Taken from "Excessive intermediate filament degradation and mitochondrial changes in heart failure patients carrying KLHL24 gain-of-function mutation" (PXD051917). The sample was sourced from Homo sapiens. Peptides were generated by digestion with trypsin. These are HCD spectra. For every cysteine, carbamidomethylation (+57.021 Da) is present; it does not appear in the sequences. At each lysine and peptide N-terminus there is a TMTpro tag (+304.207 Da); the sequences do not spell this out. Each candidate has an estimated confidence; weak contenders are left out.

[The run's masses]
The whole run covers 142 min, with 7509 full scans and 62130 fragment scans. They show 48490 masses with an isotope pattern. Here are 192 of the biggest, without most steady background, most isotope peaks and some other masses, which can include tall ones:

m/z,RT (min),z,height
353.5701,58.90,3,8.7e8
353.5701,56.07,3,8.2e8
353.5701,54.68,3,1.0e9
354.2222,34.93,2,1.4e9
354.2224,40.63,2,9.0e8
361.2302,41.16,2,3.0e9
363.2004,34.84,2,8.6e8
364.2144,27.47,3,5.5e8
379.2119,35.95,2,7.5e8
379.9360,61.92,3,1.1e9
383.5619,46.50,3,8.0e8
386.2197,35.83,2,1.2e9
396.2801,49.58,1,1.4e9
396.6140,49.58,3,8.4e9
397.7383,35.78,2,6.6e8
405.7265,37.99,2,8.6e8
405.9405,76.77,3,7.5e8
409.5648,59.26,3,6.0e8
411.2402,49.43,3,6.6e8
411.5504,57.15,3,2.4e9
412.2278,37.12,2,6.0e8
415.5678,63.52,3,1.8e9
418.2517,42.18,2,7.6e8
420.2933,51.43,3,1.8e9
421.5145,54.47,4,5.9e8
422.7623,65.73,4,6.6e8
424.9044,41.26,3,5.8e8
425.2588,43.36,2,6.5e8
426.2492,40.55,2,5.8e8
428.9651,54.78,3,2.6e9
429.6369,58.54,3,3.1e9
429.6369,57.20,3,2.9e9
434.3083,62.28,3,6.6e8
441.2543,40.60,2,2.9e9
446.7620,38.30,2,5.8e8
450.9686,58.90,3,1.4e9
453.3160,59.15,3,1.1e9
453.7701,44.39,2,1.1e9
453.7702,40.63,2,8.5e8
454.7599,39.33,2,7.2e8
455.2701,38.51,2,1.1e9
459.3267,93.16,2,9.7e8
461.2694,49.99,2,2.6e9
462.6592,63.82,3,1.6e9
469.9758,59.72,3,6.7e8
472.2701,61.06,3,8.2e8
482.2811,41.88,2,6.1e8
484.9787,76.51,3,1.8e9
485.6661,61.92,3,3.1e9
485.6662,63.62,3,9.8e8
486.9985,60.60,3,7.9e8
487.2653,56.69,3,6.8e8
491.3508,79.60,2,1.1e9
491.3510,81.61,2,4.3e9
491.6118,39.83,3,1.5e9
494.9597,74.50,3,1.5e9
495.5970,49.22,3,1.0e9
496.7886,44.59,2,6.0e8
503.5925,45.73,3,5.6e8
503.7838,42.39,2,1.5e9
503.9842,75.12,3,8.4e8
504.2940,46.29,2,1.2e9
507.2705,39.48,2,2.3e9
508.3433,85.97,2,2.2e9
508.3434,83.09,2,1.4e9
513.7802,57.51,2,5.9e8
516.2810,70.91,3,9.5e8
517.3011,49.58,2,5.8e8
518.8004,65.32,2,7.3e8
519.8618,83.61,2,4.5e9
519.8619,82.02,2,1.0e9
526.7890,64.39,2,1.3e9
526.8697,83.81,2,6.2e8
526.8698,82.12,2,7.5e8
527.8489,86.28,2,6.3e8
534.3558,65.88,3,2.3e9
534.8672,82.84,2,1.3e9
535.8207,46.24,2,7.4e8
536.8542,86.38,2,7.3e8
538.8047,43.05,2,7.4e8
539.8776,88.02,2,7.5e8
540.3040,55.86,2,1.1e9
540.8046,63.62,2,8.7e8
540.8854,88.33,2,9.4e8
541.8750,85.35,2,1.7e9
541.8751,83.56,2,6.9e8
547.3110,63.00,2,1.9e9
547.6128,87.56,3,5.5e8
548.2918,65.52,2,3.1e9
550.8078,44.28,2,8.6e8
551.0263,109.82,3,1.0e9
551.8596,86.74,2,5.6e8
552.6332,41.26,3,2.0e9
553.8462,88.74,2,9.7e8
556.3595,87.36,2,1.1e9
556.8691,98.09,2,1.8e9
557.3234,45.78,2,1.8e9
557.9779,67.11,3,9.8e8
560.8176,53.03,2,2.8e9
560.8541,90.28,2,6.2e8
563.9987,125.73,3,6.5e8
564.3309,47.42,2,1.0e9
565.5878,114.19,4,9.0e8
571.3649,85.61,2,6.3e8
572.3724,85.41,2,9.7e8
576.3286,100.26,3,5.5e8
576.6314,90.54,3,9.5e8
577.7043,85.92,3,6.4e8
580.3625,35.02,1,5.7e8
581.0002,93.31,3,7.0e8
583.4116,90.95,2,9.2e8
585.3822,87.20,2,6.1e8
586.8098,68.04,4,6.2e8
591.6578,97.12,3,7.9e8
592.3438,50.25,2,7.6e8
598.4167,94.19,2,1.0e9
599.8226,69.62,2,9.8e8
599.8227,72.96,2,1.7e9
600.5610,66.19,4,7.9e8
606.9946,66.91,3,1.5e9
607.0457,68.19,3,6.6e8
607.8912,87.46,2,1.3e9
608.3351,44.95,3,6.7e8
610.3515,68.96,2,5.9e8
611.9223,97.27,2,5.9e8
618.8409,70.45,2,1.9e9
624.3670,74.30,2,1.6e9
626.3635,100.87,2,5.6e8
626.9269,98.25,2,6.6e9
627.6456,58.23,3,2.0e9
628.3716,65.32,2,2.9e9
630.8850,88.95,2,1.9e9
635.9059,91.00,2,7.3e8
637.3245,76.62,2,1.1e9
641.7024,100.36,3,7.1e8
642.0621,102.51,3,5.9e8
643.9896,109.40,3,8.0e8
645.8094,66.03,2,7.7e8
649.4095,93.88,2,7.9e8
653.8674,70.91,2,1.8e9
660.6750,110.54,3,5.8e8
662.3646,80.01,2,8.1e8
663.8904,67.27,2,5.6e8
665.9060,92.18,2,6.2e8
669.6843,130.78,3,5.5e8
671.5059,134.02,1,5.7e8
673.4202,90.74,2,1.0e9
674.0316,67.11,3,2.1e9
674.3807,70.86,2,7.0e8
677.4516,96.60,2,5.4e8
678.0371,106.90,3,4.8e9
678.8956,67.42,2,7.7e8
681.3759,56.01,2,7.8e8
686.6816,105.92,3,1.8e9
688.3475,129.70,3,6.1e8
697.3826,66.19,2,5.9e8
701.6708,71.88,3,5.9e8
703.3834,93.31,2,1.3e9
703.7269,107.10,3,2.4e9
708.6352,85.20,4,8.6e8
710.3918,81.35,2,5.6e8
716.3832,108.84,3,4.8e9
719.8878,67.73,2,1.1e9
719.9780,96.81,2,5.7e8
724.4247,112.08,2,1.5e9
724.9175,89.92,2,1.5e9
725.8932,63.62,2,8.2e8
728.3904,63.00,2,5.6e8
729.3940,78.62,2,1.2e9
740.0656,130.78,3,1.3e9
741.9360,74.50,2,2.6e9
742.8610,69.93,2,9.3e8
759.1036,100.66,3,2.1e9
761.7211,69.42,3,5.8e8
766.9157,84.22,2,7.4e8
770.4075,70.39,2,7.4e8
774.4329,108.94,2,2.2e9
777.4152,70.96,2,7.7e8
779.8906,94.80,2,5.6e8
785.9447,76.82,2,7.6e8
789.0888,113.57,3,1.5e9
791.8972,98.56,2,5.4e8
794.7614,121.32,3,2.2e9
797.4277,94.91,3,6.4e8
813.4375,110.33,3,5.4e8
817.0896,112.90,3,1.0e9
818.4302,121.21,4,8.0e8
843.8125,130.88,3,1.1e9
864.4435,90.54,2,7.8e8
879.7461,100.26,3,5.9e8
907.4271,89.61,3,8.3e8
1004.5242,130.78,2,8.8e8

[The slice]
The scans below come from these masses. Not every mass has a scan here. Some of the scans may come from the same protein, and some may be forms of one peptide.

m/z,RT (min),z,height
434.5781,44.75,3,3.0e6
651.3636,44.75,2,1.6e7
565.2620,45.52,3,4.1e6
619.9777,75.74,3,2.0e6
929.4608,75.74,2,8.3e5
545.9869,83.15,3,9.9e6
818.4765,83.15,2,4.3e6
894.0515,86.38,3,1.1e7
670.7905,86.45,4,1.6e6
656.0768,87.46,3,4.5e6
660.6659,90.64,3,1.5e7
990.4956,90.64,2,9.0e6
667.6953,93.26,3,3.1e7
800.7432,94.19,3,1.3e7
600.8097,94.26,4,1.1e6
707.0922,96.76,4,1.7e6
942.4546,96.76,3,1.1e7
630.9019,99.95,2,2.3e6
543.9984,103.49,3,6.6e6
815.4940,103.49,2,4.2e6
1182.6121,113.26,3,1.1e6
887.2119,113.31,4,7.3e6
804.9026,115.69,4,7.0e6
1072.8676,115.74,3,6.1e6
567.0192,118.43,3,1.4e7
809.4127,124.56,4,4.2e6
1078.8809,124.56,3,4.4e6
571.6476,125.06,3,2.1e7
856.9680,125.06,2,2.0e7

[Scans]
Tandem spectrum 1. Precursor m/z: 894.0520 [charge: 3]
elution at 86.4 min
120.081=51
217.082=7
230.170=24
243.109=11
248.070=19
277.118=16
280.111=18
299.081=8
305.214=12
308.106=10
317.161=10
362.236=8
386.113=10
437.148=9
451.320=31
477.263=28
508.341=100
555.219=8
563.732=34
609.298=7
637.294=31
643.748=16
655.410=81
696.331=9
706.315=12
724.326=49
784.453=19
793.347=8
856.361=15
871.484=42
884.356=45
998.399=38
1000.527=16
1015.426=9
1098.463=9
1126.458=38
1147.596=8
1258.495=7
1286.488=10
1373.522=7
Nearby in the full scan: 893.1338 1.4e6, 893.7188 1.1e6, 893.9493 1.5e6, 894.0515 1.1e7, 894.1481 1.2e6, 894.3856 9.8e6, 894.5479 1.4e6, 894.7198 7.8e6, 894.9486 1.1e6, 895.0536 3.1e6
Candidate peptides:
#1 GDCSCNQCSCFESEFGK | 0.99
From: Integrin beta-5 (ITGB5, P18084)
Peaks accounted for:
ion	m/z
y2	508.341
y3	655.410
F immonium	120.081
b4	724.326
b5	884.356
y5	871.484
b6	998.399
b7	1126.458
b3	637.294
y1	451.320
b2	477.263
int(CS)	248.070
y4	784.453
int(CF-CO)	280.111
y6	1000.527
int(FE)	277.118
a5	856.361
cleaved tag	305.214
b4-H2O	706.315
int(NQ)	243.109
int(CF)	308.106
b8	1286.488
a4	696.331
a7	1098.463
int(CFE)	437.148
y7	1147.596
b1	362.236
int(ES)	217.082
a8	1258.495
a3	609.298
b9	1373.522

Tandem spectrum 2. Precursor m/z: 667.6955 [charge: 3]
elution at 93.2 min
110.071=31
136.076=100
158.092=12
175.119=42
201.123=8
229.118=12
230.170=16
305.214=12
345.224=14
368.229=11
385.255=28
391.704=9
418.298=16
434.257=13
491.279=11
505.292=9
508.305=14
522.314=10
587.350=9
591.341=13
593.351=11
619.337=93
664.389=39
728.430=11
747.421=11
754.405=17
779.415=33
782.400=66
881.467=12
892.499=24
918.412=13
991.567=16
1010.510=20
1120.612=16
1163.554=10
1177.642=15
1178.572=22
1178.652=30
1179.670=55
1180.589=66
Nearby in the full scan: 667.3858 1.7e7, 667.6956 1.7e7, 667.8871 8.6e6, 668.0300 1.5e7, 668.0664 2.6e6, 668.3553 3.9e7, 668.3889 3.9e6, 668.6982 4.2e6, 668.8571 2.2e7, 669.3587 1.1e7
Candidate peptides:
#1 EGQYVEVLDAAHPLR | 0.99
From: Obscurin (OBSCN, Q5VST9)
Peaks accounted for:
ion	m/z
Y immonium	136.076
b3	619.337
b4	782.400
y1	175.119
y6	664.389
y7	779.415
H immonium	110.071
y3	385.255
y8	892.499
b6	1010.510
a4	754.405
y10	1120.612
y9	991.567
a3	591.341
b1	434.257
int(VE)	229.118
b5	881.467
y1-NH3	158.092
cleaved tag	305.214
y5	593.351
b2	491.279
y3-NH3	368.229
y4	522.314
y4-NH3	505.292
int(VE-CO)	201.123

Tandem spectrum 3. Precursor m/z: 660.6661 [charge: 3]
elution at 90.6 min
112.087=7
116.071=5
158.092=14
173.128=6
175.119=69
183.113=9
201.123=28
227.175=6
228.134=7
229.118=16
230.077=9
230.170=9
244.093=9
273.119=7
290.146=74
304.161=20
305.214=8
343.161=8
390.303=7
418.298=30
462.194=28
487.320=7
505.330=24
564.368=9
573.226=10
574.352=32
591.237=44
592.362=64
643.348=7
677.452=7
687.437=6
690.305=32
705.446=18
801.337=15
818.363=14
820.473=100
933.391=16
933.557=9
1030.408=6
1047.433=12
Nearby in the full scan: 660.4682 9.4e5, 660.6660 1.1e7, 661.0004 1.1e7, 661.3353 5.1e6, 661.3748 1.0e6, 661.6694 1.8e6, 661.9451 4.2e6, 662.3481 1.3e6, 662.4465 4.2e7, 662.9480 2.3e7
Candidate peptides:
#1 LSSIDLNDQVEGDDR | 0.99
From: Obscurin (OBSCN, Q5VST9)
Peaks accounted for:
ion	m/z
b5	820.473
y2	290.146
y1	175.119
b3	592.362
y5	591.237
y6	690.305
b3-H2O	574.352
b1	418.298
y4	462.194
int(SI)	201.123
b2	505.330
b4	705.446
int(ID)	229.118
y8	933.391
y7-NH3	801.337
y7	818.363
y1-NH3	158.092
y9	1047.433
y5-H2O	573.226
b6	933.557
int(SI-H2O)	183.113
int(ND)	230.077
a3	564.368
int(DQ)	244.093
cleaved tag	305.214
int(DLN)	343.161
R-NH3 immonium	112.087
a4	677.452
a1	390.303
y2-NH3	273.119
int(LN)	228.134
b2-H2O	487.320
b4-H2O	687.437
y9-NH3	1030.408
int(SI-CO)	173.128

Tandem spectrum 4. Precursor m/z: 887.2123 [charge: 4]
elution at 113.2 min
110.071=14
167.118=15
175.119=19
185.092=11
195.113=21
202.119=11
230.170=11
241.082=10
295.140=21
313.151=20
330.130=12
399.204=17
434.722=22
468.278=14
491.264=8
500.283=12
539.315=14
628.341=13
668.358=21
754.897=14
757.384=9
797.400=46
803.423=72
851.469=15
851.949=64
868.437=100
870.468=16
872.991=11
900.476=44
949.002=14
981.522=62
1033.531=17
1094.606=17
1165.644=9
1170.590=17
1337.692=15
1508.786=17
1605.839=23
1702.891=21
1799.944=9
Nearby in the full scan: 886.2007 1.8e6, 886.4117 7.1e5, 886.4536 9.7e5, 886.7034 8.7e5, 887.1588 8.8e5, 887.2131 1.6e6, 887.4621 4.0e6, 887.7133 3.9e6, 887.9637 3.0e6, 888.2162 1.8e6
Candidate peptides:
#1 YAEEALLAGDPSQPPPPPLQHYLEQPVER | 0.99
From: Obscurin (OBSCN, Q5VST9)
Peaks accounted for:
ion	m/z
b5	868.437
y13(2+)	803.423
y14(2+)	851.949
b6	981.522
b4	797.400
y15(2+)	900.476
y13	1605.839
b3	668.358
int(PP)	195.113
y14	1702.891
int(PSQ-H2O)	295.140
int(PSQ)	313.151
y1	175.119
y8	1033.531
y12	1508.786
y9	1170.590
b7	1094.606
y7	870.468
b10	1337.692
int(PP-CO)	167.118
y16(2+)	949.002
b2	539.315
H immonium	110.071
y12(2+)	754.897
b1	468.278
y5	628.341
int(AEE)	330.130
y4	500.283
int(PS)	185.092
y3(2+)	202.119
b8	1165.644
y15	1799.944
y6	757.384

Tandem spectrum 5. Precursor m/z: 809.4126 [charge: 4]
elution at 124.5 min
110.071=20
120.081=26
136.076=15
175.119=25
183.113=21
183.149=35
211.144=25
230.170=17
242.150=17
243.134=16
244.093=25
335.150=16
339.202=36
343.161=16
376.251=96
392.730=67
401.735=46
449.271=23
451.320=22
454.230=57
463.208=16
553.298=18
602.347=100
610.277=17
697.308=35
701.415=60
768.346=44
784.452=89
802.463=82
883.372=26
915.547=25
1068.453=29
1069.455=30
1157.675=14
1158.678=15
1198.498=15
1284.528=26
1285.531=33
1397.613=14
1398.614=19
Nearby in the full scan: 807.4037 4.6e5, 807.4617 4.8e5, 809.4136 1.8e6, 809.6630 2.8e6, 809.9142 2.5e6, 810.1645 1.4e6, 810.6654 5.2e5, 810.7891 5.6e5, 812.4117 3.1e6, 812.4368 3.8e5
Candidate peptides:
#1 APEVTILEPLQDVQLSEGQDASFQCR | 0.99
From: Obscurin (OBSCN, Q5VST9)
Peaks accounted for:
ion	m/z
b3	602.347
b1	376.251
b5-H2O	784.452
b5	802.463
b4	701.415
int(PLQD)	454.230
y6	768.346
int(PLQ)	339.202
y5	697.308
int(PL-CO)	183.149
y11 M+1	1285.531
y9 M+1	1069.455
y9	1068.453
y7	883.372
F immonium	120.081
y11	1284.528
b6	915.547
y1	175.119
int(PL)	211.144
int(QD)	244.093
y12 M+1	1398.614
int(PLQDV)	553.298
int(LQ)	242.150
y4	610.277
y2	335.150
int(QDV)	343.161
int(LE)	243.134
y3	463.208
b8 M+1	1158.678
y12	1397.613
b8	1157.675

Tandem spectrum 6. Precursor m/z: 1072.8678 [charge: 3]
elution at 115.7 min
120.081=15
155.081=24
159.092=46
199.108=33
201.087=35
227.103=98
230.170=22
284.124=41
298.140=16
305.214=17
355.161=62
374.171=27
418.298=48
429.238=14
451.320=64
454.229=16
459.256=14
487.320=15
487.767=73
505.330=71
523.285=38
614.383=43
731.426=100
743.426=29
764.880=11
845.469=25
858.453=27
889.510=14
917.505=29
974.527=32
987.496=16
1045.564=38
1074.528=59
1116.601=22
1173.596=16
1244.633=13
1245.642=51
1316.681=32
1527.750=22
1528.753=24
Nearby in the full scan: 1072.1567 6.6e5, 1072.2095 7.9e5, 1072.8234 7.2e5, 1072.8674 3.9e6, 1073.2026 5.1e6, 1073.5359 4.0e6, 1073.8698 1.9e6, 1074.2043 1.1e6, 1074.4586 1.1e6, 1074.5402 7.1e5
Candidate peptides:
#1 LSPEWGAAEAPEFPGEAVSEDEYK | 0.99
From: Obscurin (OBSCN, Q5VST9)
Peaks accounted for:
ion	m/z
b4	731.426
int(PE)	227.103
b2	505.330
y1	451.320
int(PGEA)	355.161
y6	1074.528
b9	1245.642
b1	418.298
W immonium	159.092
y2	614.383
int(PGE)	284.124
b7	1045.564
int(AE)	201.087
int(PE-CO)	199.108
b6	974.527
b10	1316.681
b5	917.505
y3	743.426
y4	858.453
int(PEF)	374.171
y11 M+1	1528.753
int(PG)	155.081
b8	1116.601
y11	1527.750
cleaved tag	305.214
int(EAP)	298.140
y5	987.496
int(PGEAV)	454.229
y7	1173.596
b2-H2O	487.320
F immonium	120.081
a5	889.510
y8	1244.633

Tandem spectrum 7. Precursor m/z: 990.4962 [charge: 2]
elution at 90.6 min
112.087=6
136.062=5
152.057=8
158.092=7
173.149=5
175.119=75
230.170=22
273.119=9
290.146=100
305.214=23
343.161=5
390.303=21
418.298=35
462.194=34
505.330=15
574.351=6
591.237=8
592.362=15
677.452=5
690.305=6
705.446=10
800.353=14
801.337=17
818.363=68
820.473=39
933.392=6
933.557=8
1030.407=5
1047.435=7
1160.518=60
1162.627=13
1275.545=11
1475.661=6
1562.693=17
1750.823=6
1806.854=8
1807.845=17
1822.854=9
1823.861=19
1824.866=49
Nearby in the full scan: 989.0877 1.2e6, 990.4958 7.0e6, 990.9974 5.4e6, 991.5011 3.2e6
The same neutral mass as scan 3, in a different charge state and at about the same time. Recurring here: that scan's y1, y2, y4, y5, y6, y7, y8 and y9.
Candidate peptides:
#1 LSSIDLNDQVEGDDR | 0.99
From: Obscurin (OBSCN, Q5VST9)
Peaks accounted for:
ion	m/z
y2	290.146
y1	175.119
y7	818.363
y10	1160.518
b5	820.473
b1	418.298
y4	462.194
cleaved tag	305.214
a1	390.303
y7-NH3	801.337
y14	1562.693
b3	592.362
b2	505.330
y7-H2O	800.353
b8	1162.627
y11	1275.545
b4	705.446
y2-NH3	273.119
b6	933.557
y5	591.237
y1-NH3	158.092
y9	1047.435
y13	1475.661
y8	933.392
R-NH3 immonium	112.087
y6	690.305
b3-H2O	574.351
a4	677.452
int(DLN)	343.161
y9-NH3	1030.407

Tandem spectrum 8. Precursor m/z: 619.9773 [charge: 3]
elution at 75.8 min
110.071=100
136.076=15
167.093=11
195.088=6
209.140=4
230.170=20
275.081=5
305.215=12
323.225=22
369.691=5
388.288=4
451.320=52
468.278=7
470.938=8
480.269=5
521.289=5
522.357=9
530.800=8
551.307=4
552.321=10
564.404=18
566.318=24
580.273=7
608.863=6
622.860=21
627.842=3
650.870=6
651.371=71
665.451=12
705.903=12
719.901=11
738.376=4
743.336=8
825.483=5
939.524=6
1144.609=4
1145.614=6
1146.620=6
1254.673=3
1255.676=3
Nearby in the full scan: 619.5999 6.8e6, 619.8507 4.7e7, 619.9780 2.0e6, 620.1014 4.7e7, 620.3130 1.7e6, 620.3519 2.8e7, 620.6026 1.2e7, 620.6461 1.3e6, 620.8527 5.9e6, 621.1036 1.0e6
Candidate peptides:
#1 DCYYDESVAK | 0.90
From: Laminin subunit alpha-1 (LAMA1, P25391)
Peaks accounted for:
ion	m/z
y1	451.320
Y immonium	136.076
cleaved tag	305.215
y2	522.357
b3	743.336
b2	580.273

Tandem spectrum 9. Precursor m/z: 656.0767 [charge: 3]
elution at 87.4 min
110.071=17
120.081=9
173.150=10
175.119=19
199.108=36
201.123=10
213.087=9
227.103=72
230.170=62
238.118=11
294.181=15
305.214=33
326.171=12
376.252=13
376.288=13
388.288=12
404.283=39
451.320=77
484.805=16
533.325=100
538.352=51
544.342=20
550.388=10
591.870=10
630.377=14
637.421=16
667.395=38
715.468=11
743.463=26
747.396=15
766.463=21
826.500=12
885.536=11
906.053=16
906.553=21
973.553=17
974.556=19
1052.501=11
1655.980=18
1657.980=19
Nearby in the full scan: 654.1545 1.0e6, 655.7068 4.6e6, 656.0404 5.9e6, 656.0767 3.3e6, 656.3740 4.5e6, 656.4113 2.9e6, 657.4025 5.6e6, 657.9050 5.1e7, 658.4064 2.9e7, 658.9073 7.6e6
Candidate peptides:
#1 KGSSITFSVK | 0.99
From: Obscurin (OBSCN, Q5VST9)
Peaks accounted for:
ion	m/z
y1	451.320
cleaved tag	305.214
b4(2+)	484.805
y3	637.421
y5	885.536
y2	550.388
b6(2+)	591.870
F immonium	120.081
Probably co-isolated: VEPITEPEVESK [z=3] - b2 533.325, y2 538.352, b3 630.377, y3 667.395, b4 743.463, y4 766.463, b6 973.553

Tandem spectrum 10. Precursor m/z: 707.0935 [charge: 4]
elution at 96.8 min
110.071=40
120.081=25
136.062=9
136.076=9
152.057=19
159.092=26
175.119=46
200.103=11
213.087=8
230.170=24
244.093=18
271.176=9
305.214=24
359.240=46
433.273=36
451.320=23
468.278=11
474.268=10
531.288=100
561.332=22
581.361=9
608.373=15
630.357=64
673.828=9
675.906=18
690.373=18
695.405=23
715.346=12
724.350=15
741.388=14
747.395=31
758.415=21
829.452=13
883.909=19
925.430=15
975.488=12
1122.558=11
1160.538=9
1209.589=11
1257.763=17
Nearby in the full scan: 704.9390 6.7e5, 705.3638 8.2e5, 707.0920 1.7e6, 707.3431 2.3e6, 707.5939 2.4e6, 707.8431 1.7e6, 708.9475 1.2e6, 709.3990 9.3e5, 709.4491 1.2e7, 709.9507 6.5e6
Candidate peptides:
#1 QQEGPMFSHTFGDTEAQVGDALR | 0.99
From: Obscurin (OBSCN, Q5VST9)
Peaks accounted for:
ion	m/z
y5	531.288
y6	630.357
y3	359.240
y1	175.119
H immonium	110.071
b1	433.273
b4	747.395
F immonium	120.081
cleaved tag	305.214
b2	561.332
y7	758.415
b13(2+)	883.909
b3	690.373
int(GDA)	244.093
b14-H2O(2+)	925.430
b10(2+)	724.350
y7-NH3	741.388
y8	829.452
b6	975.488
b10-H2O(2+)	715.346
b8	1209.589
b7	1122.558
int(AQ)	200.103
y4	474.268
b9(2+)	673.828
y2-NH3	271.176

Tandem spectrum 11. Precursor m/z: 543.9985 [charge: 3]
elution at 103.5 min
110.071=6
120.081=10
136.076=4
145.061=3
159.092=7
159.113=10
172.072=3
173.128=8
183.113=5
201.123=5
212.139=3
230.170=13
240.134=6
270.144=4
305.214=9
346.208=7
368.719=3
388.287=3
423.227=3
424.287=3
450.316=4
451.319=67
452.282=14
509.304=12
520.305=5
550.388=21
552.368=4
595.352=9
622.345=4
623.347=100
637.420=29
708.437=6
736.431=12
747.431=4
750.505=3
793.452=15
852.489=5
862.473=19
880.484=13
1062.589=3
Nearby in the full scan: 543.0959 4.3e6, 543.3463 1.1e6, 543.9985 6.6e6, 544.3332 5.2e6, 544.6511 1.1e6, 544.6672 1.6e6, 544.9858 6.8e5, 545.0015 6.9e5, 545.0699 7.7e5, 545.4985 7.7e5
Candidate peptides:
#1 FGNIGSLSVK | 0.99
From: Laminin subunit alpha-1 (LAMA1, P25391)
Peaks accounted for:
ion	m/z
b3	623.347
y1	451.319
y3	637.420
y2	550.388
b6-H2O	862.473
b5	793.452
b1	452.282
b6	880.484
b4	736.431
b2	509.304
F immonium	120.081
a3	595.352
cleaved tag	305.214
int(SL-CO)	173.128
a4	708.437
int(SL)	201.123
a6	852.489
int(SL-H2O)	183.113
int(GS)	145.061
int(GN)	172.072
b8-H2O	1062.589
y4	750.505
a1	424.287

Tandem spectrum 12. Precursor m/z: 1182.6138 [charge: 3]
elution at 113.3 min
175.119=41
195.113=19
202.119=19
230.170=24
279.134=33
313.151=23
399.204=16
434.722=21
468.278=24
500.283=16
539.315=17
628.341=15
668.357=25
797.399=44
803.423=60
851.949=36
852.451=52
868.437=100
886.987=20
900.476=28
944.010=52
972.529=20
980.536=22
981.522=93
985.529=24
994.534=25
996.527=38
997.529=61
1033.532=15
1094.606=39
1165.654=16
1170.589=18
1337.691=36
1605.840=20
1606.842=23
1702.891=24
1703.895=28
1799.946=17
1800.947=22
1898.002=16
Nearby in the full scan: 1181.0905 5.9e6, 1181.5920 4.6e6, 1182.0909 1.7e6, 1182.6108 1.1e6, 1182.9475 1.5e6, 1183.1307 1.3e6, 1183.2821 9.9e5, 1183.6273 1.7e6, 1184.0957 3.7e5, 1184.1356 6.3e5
The same neutral mass as scan 4, in a different charge state and at about the same time. Shared peaks include that scan's y8, y9, y13, y13(2+), y14, y14(2+), y15 and y15(2+).
Candidate peptides:
#1 YAEEALLAGDPSQPPPPPLQHYLEQPVER | 0.99
From: Obscurin (OBSCN, Q5VST9)
Peaks accounted for:
ion	m/z
b5	868.437
b6	981.522
y13(2+)	803.423
y7-H2O	852.451
b4	797.399
y1	175.119
b7	1094.606
b10	1337.691
y14(2+)	851.949
y14 M+1	1703.895
y15(2+)	900.476
b3	668.357
y14	1702.891
b1	468.278
int(PSQ)	313.151
y13 M+1	1606.842
y15 M+1	1800.947
y13	1605.840
y3(2+)	202.119
int(PP)	195.113
y9	1170.589
y15	1799.946
b2	539.315
y4	500.283
y5	628.341
y8	1033.532

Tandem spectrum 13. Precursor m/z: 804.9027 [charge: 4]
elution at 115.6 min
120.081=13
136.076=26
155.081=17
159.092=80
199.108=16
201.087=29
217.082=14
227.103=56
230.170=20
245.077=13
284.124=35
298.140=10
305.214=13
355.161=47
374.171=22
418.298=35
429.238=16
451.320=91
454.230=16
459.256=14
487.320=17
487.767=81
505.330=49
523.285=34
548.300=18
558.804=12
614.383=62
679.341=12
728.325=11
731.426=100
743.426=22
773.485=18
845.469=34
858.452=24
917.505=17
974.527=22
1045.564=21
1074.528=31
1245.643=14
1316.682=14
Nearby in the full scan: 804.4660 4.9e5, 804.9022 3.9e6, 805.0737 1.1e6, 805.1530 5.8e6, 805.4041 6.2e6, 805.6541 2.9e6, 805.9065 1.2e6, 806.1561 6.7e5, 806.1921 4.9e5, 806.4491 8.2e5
Same neutral mass as scan 6, in a different charge state and at about the same time. The peaks in common include that scan's b7, b9, b10, y1, y2, y3, y4 and y6.
Candidate peptides:
#1 LSPEWGAAEAPEFPGEAVSEDEYK | 0.99
From: Obscurin (OBSCN, Q5VST9)
Peaks accounted for:
ion	m/z
b4	731.426
y1	451.320
W immonium	159.092
y2	614.383
int(PE)	227.103
b2	505.330
int(PGEA)	355.161
int(PGE)	284.124
b1	418.298
y6	1074.528
int(AE)	201.087
Y immonium	136.076
y4	858.452
b6	974.527
int(PEF)	374.171
y3	743.426
b7	1045.564
b5	917.505
int(PG)	155.081
b2-H2O	487.320
int(PE-CO)	199.108
int(PGEAV)	454.230
b9	1245.643
b10	1316.682
int(SE)	217.082
F immonium	120.081
int(ED)	245.077
cleaved tag	305.214
int(EAP)	298.140

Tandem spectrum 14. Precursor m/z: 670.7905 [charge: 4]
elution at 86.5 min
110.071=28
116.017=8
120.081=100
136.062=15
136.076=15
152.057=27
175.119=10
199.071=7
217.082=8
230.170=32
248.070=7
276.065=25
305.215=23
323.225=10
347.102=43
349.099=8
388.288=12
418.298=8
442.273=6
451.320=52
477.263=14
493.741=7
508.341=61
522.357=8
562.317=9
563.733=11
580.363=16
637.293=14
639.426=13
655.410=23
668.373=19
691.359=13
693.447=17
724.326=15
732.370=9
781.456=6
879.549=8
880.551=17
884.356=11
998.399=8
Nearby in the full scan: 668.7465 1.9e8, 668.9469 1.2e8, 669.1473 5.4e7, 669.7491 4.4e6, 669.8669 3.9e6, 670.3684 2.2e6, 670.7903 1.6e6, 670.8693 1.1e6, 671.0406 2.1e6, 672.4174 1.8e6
The same neutral mass as scan 1, at another charge and at about the same time. Recurring here: scan 1's b2, b3, b4, b5, b6, y1, y2 and y3.
Candidate peptides:
#1 GDCSCNQCSCFESEFGK | 0.99
From: Integrin beta-5 (ITGB5, P18084)
Peaks accounted for:
ion	m/z
F immonium	120.081
y2	508.341
y1	451.320
int(DC)	276.065
y3	655.410
cleaved tag	305.215
b4	724.326
b3	637.293
b2	477.263
b5	884.356
int(ES)	217.082
b6	998.399
int(CS)	248.070
int(ES-H2O)	199.071

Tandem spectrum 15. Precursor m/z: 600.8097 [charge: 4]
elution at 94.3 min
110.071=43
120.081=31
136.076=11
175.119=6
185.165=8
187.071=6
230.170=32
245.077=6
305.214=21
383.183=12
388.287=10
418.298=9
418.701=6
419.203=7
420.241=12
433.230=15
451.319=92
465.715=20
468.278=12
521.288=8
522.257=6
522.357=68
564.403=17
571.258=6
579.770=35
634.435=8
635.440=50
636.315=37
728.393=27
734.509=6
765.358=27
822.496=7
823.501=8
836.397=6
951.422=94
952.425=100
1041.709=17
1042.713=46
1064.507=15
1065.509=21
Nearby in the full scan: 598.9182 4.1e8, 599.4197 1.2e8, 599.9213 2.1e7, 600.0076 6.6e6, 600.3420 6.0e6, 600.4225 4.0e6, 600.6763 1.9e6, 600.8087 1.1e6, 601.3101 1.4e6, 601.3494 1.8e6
Candidate peptides:
#1 SHDDGNIDLESDSFLK | 0.90
From: Protein SON (SON, P18583)
Peaks accounted for:
ion	m/z
y1	451.319
H immonium	110.071
b9(2+)	636.315
b8(2+)	579.770
F immonium	120.081
cleaved tag	305.214
b6(2+)	465.715
y2	564.403
b8-NH3(2+)	571.258
b7(2+)	522.257
Probably co-isolated: DTDEADLVLAK [z=3] - b2 521.288, y2 522.357, y3 635.440, y4 734.509, b4 765.358, b5 836.397, b6 951.422, b7 1064.507

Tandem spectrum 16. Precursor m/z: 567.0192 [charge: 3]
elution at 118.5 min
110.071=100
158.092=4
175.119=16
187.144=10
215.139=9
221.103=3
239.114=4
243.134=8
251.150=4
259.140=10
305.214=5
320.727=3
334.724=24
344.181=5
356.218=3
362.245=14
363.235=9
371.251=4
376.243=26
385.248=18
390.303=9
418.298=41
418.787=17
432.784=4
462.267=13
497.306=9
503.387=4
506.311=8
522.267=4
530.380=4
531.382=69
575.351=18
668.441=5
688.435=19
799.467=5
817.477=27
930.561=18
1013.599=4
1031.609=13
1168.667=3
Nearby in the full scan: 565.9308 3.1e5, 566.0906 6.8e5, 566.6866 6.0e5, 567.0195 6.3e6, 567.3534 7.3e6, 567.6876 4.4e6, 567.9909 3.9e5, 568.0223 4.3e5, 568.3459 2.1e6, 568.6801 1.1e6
Candidate peptides:
#1 ILHTLEIISVTR | 0.99
From: Obscurin (OBSCN, Q5VST9)
Peaks accounted for:
ion	m/z
H immonium	110.071
b2	531.382
b1	418.298
y7	817.477
b4-H2O(2+)	376.243
b3(2+)	334.724
y6	688.435
y5	575.351
y8	930.561
b4(2+)	385.248
y1	175.119
y4	462.267
y9	1031.609
y2-NH3	259.140
int(TL-CO)	187.144
a1	390.303
int(TL)	215.139
b6-H2O(2+)	497.306
b6(2+)	506.311
int(LE)	243.134
cleaved tag	305.214
y7-H2O	799.467
b3	668.441
int(TLE)	344.181
b5-H2O(2+)	432.784
int(LH)	251.150
a2	503.387
y9-H2O	1013.599
y1-NH3	158.092
int(HT)	239.114
int(HT-H2O)	221.103
int(LEI)	356.218
y10	1168.667

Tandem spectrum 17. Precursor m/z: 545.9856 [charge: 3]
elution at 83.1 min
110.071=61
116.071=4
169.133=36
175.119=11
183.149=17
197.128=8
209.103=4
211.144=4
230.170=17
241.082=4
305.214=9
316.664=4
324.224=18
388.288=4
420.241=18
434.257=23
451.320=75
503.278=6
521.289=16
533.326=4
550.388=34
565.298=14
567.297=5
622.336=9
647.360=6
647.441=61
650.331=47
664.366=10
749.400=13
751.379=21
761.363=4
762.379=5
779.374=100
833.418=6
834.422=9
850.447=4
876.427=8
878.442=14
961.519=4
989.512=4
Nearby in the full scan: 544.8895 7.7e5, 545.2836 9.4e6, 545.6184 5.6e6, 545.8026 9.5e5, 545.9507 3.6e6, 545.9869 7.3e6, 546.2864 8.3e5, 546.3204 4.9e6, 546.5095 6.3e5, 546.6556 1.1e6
Candidate peptides:
#1 DTEEPLPVK | 0.99
From: Protein SON (SON, P18583)
Peaks accounted for:
ion	m/z
b4	779.374
y1	451.320
y3	647.441
b3	650.331
int(PV-CO)	169.133
y2	550.388
a4	751.379
b1	420.241
y3(2+)	324.224
int(PL-CO)	183.149
b2	521.289
a3	622.336
cleaved tag	305.214
int(PV)	197.128
b5	876.427
b2-H2O	503.278
b6	989.512
b4-H2O	761.363
a6	961.519
int(PL)	211.144

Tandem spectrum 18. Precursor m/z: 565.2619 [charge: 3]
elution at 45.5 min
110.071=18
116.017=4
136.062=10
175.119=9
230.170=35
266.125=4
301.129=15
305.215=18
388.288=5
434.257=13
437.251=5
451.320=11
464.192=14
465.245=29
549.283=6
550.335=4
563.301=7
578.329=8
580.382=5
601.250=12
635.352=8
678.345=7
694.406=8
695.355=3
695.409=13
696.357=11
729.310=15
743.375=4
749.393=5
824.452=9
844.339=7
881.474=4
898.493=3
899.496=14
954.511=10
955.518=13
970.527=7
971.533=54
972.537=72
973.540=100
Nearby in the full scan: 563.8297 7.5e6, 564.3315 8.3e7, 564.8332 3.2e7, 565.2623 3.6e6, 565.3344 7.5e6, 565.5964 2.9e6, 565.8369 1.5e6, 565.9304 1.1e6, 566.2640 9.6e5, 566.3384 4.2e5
Candidate peptides:
#1 CLGNTDGAHCER | 0.99
From: Laminin subunit alpha-1 (LAMA1, P25391)
Peaks accounted for:
ion	m/z
b1	465.245
cleaved tag	305.215
H immonium	110.071
y6	729.310
y4(2+)	301.129
y3	464.192
y4	601.250
y1	175.119
b3	635.352
b2	578.329
y7	844.339
a1	437.251
b4	749.393
int(GAH)	266.125
a2	550.335

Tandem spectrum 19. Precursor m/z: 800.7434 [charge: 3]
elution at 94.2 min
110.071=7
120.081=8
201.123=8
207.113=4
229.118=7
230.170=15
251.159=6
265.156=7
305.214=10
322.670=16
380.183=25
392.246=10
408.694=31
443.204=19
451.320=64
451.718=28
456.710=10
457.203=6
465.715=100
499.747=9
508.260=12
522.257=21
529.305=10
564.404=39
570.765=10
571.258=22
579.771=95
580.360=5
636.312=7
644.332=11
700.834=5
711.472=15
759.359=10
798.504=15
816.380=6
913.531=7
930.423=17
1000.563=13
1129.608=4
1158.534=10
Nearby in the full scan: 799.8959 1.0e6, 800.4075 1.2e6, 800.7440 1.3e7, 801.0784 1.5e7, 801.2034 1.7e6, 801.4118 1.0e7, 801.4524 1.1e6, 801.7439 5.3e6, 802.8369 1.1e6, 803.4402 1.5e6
Same neutral mass as scan 15, at another charge and at about the same time. Recurring here: that scan's b6(2+), b7(2+), b8(2+), b9(2+), y1 and y2.
Candidate peptides:
#1 SHDDGNIDLESDSFLK | 0.99
From: Protein SON (SON, P18583)
Peaks accounted for:
ion	m/z
b6(2+)	465.715
b8(2+)	579.771
y1	451.320
y2	564.404
b5(2+)	408.694
b4(2+)	380.183
b8-NH3(2+)	571.258
b7(2+)	522.257
b6	930.423
b3(2+)	322.670
y4	798.504
y3	711.472
y6	1000.563
b3	644.332
b4	759.359
b2	529.305
b6-H2O(2+)	456.710
cleaved tag	305.214
b1	392.246
b8	1158.534
b8-H2O(2+)	570.765
F immonium	120.081
int(ID-CO)	201.123
b2(2+)	265.156
y5	913.531
b9(2+)	636.312
int(ID)	229.118
H immonium	110.071
b6-NH3(2+)	457.203
b5	816.380
b10(2+)	700.834
y7	1129.608

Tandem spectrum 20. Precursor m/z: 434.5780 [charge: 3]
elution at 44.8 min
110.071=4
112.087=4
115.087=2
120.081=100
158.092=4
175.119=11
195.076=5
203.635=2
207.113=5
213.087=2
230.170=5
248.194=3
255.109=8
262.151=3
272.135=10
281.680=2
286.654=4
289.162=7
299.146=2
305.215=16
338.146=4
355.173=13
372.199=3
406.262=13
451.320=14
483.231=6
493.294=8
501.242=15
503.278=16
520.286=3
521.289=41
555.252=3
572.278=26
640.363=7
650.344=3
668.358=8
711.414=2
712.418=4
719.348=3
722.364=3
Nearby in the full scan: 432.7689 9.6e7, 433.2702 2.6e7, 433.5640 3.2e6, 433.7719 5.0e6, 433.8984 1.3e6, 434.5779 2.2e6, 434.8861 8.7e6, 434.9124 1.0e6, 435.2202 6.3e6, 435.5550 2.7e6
Candidate peptides:
#1 ESSGGEK | 0.95
From: Protein SON (SON, P18583)
Peaks accounted for:
ion	m/z
b2	521.289
cleaved tag	305.215
b2-H2O	503.278
y1	451.320
a1	406.262
a2	493.294
b5	722.364
y2-H2O(2+)	281.680

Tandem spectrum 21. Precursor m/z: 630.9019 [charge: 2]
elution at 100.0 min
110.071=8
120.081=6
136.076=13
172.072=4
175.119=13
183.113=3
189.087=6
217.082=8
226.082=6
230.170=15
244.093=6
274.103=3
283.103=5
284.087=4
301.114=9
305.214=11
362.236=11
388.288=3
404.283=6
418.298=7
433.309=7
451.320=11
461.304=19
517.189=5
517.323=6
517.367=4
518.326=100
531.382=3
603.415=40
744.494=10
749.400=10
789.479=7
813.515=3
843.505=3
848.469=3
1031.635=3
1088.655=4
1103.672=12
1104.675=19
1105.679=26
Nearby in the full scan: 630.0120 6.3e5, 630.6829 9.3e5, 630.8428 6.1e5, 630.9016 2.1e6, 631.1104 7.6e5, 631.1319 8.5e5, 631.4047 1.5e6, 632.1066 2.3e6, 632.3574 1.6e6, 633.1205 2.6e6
Candidate peptides:
#1 LLSGNLALR | 0.90
From: Transmembrane protein 177 (TMEM177, Q53S58)
Peaks accounted for:
ion	m/z
y1	175.119
cleaved tag	305.214
b1	418.298
b5	789.479
b2	531.382
y8	843.505

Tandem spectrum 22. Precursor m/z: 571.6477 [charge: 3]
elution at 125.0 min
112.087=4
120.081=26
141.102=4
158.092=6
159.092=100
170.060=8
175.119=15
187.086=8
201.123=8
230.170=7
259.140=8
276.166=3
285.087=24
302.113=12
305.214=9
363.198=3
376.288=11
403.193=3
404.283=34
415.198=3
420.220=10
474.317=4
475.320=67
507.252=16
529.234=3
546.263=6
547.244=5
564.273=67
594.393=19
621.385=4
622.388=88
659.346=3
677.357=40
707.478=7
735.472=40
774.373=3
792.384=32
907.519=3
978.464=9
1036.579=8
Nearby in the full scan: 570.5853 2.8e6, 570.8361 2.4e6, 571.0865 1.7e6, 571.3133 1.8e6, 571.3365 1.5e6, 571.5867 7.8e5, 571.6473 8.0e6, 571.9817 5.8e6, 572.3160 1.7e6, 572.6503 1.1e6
Candidate peptides:
#1 VAFLWDLGSGSTR | 0.99
From: Laminin subunit alpha-1 (LAMA1, P25391)
Peaks accounted for:
ion	m/z
W immonium	159.092
b3	622.388
b2	475.320
y6	564.273
y7	677.357
b4	735.472
b1	404.283
y8	792.384
F immonium	120.081
a3	594.393
y5	507.252
y1	175.119
int(WD)	302.113
a1	376.288
y4	420.220
y9	978.464
cleaved tag	305.214
b6	1036.579
y2-NH3	259.140
a4	707.478
y6-H2O	546.263
y1-NH3	158.092
y6-NH3	547.244
R-NH3 immonium	112.087
int(LWD)	415.198
y2	276.166
y8-H2O	774.373
y7-H2O	659.346
y3	363.198
y4-NH3	403.193

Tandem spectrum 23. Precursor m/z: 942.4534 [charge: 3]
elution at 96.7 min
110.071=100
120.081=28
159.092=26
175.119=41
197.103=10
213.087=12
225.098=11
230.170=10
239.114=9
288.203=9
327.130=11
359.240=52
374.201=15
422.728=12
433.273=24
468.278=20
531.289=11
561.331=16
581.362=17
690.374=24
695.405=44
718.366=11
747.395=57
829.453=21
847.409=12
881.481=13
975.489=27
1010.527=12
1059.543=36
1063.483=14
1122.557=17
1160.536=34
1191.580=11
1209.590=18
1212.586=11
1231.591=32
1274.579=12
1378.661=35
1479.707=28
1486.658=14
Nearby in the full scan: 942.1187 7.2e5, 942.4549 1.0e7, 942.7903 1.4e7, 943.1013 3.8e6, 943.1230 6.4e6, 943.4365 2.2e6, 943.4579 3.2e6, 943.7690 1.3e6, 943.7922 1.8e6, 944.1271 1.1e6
The same neutral mass as scan 10, in a different charge state and at about the same time. The peaks in common include that scan's b4, b6, b7, b8, y1, y3, y5 and y8.
Candidate peptides:
#1 QQEGPMFSHTFGDTEAQVGDALR | 0.99
From: Obscurin (OBSCN, Q5VST9)
Peaks accounted for:
ion	m/z
H immonium	110.071
b4	747.395
y3	359.240
y1	175.119
y10	1059.543
y13	1378.661
y12	1231.591
y14	1479.707
F immonium	120.081
b6	975.489
b3	690.374
b1	433.273
y8	829.453
b8	1209.590
b7	1122.557
b2	561.331
int(SH)	225.098
b8-H2O	1191.580
y5	531.289
int(SH-CO)	197.103
int(HT)	239.114
y2	288.203

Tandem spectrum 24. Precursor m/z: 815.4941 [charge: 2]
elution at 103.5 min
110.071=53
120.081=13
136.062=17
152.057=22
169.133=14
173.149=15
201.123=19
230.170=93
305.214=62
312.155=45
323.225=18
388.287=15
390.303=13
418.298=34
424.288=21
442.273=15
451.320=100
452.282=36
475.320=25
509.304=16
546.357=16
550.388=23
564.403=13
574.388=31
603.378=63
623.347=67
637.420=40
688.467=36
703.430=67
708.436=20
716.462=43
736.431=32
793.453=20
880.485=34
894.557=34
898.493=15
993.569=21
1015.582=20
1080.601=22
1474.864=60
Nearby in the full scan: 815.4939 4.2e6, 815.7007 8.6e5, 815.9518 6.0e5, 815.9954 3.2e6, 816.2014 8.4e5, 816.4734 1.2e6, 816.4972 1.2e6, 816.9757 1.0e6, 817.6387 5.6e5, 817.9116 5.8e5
The same neutral mass as scan 11, at another charge and at about the same time. Recurring here: that scan's b2, b3, b4, b5, b6, y1, y2 and y3.
Candidate peptides:
#1 FGNIGSLSVK | 0.99
From: Laminin subunit alpha-1 (LAMA1, P25391)
Peaks accounted for:
ion	m/z
y1	451.320
b3	623.347
cleaved tag	305.214
y3	637.420
b1	452.282
y6	894.557
b6	880.485
b4	736.431
y2	550.388
b8	1080.601
a1	424.288
b7	993.569
b5	793.453
a4	708.436
b2	509.304
F immonium	120.081

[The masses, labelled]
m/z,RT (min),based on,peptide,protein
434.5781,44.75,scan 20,ESSGGEK,SON
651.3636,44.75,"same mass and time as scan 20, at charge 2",ESSGGEK,SON
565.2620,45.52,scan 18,CLGNTDGAHCER,LAMA1
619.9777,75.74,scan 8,DCYYDESVAK,LAMA1
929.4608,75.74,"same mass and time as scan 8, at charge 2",DCYYDESVAK,LAMA1
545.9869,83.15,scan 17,DTEEPLPVK,SON
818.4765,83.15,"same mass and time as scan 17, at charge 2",DTEEPLPVK,SON
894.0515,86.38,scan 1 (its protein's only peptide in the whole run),GDCSCNQCSCFESEFGK,ITGB5 (rests on one peptide)
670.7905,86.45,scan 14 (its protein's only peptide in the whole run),GDCSCNQCSCFESEFGK,ITGB5 (rests on one peptide)
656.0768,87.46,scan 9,KGSSITFSVK,OBSCN
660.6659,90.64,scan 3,LSSIDLNDQVEGDDR,OBSCN
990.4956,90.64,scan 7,LSSIDLNDQVEGDDR,OBSCN
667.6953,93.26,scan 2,EGQYVEVLDAAHPLR,OBSCN
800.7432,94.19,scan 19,SHDDGNIDLESDSFLK,SON
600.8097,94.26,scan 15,SHDDGNIDLESDSFLK,SON
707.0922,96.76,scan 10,QQEGPMFSHTFGDTEAQVGDALR,OBSCN
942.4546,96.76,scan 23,QQEGPMFSHTFGDTEAQVGDALR,OBSCN
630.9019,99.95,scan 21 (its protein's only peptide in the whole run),LLSGNLALR,TMEM177 (rests on one peptide)
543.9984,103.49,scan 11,FGNIGSLSVK,LAMA1
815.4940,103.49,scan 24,FGNIGSLSVK,LAMA1
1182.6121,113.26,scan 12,YAEEALLAGDPSQPPPPPLQHYLEQPVER,OBSCN
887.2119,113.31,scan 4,YAEEALLAGDPSQPPPPPLQHYLEQPVER,OBSCN
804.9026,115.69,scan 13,LSPEWGAAEAPEFPGEAVSEDEYK,OBSCN
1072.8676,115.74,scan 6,LSPEWGAAEAPEFPGEAVSEDEYK,OBSCN
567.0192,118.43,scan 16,ILHTLEIISVTR,OBSCN
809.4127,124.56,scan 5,APEVTILEPLQDVQLSEGQDASFQCR,OBSCN
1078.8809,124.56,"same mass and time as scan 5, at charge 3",APEVTILEPLQDVQLSEGQDASFQCR,OBSCN
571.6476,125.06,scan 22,VAFLWDLGSGSTR,LAMA1
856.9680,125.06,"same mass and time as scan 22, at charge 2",VAFLWDLGSGSTR,LAMA1

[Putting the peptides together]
- Scans 2, 3, 4, 5, 6, 7, 9, 10, 12, 13, 16 and 23: 8 peptides of Obscurin (OBSCN, Q5VST9). These scans cover residues 4247-4272, 4894-4916, 5314-5325, 5384-5393, 5625-5639, 5668-5691, 5807-5835 and 5953-5967 of its 7968 residues.
- Scans 8, 11, 18, 22 and 24: 4 peptides of Laminin subunit alpha-1 (LAMA1, P25391). These scans cover residues 335-344, 873-884, 2176-2188 and 2209-2218 of its 3075 residues.
- Scans 15, 17, 19 and 20: 3 peptides of Protein SON (SON, P18583). These scans cover residues 142-157, 1678-1686 and 1700-1706 of its 2426 residues.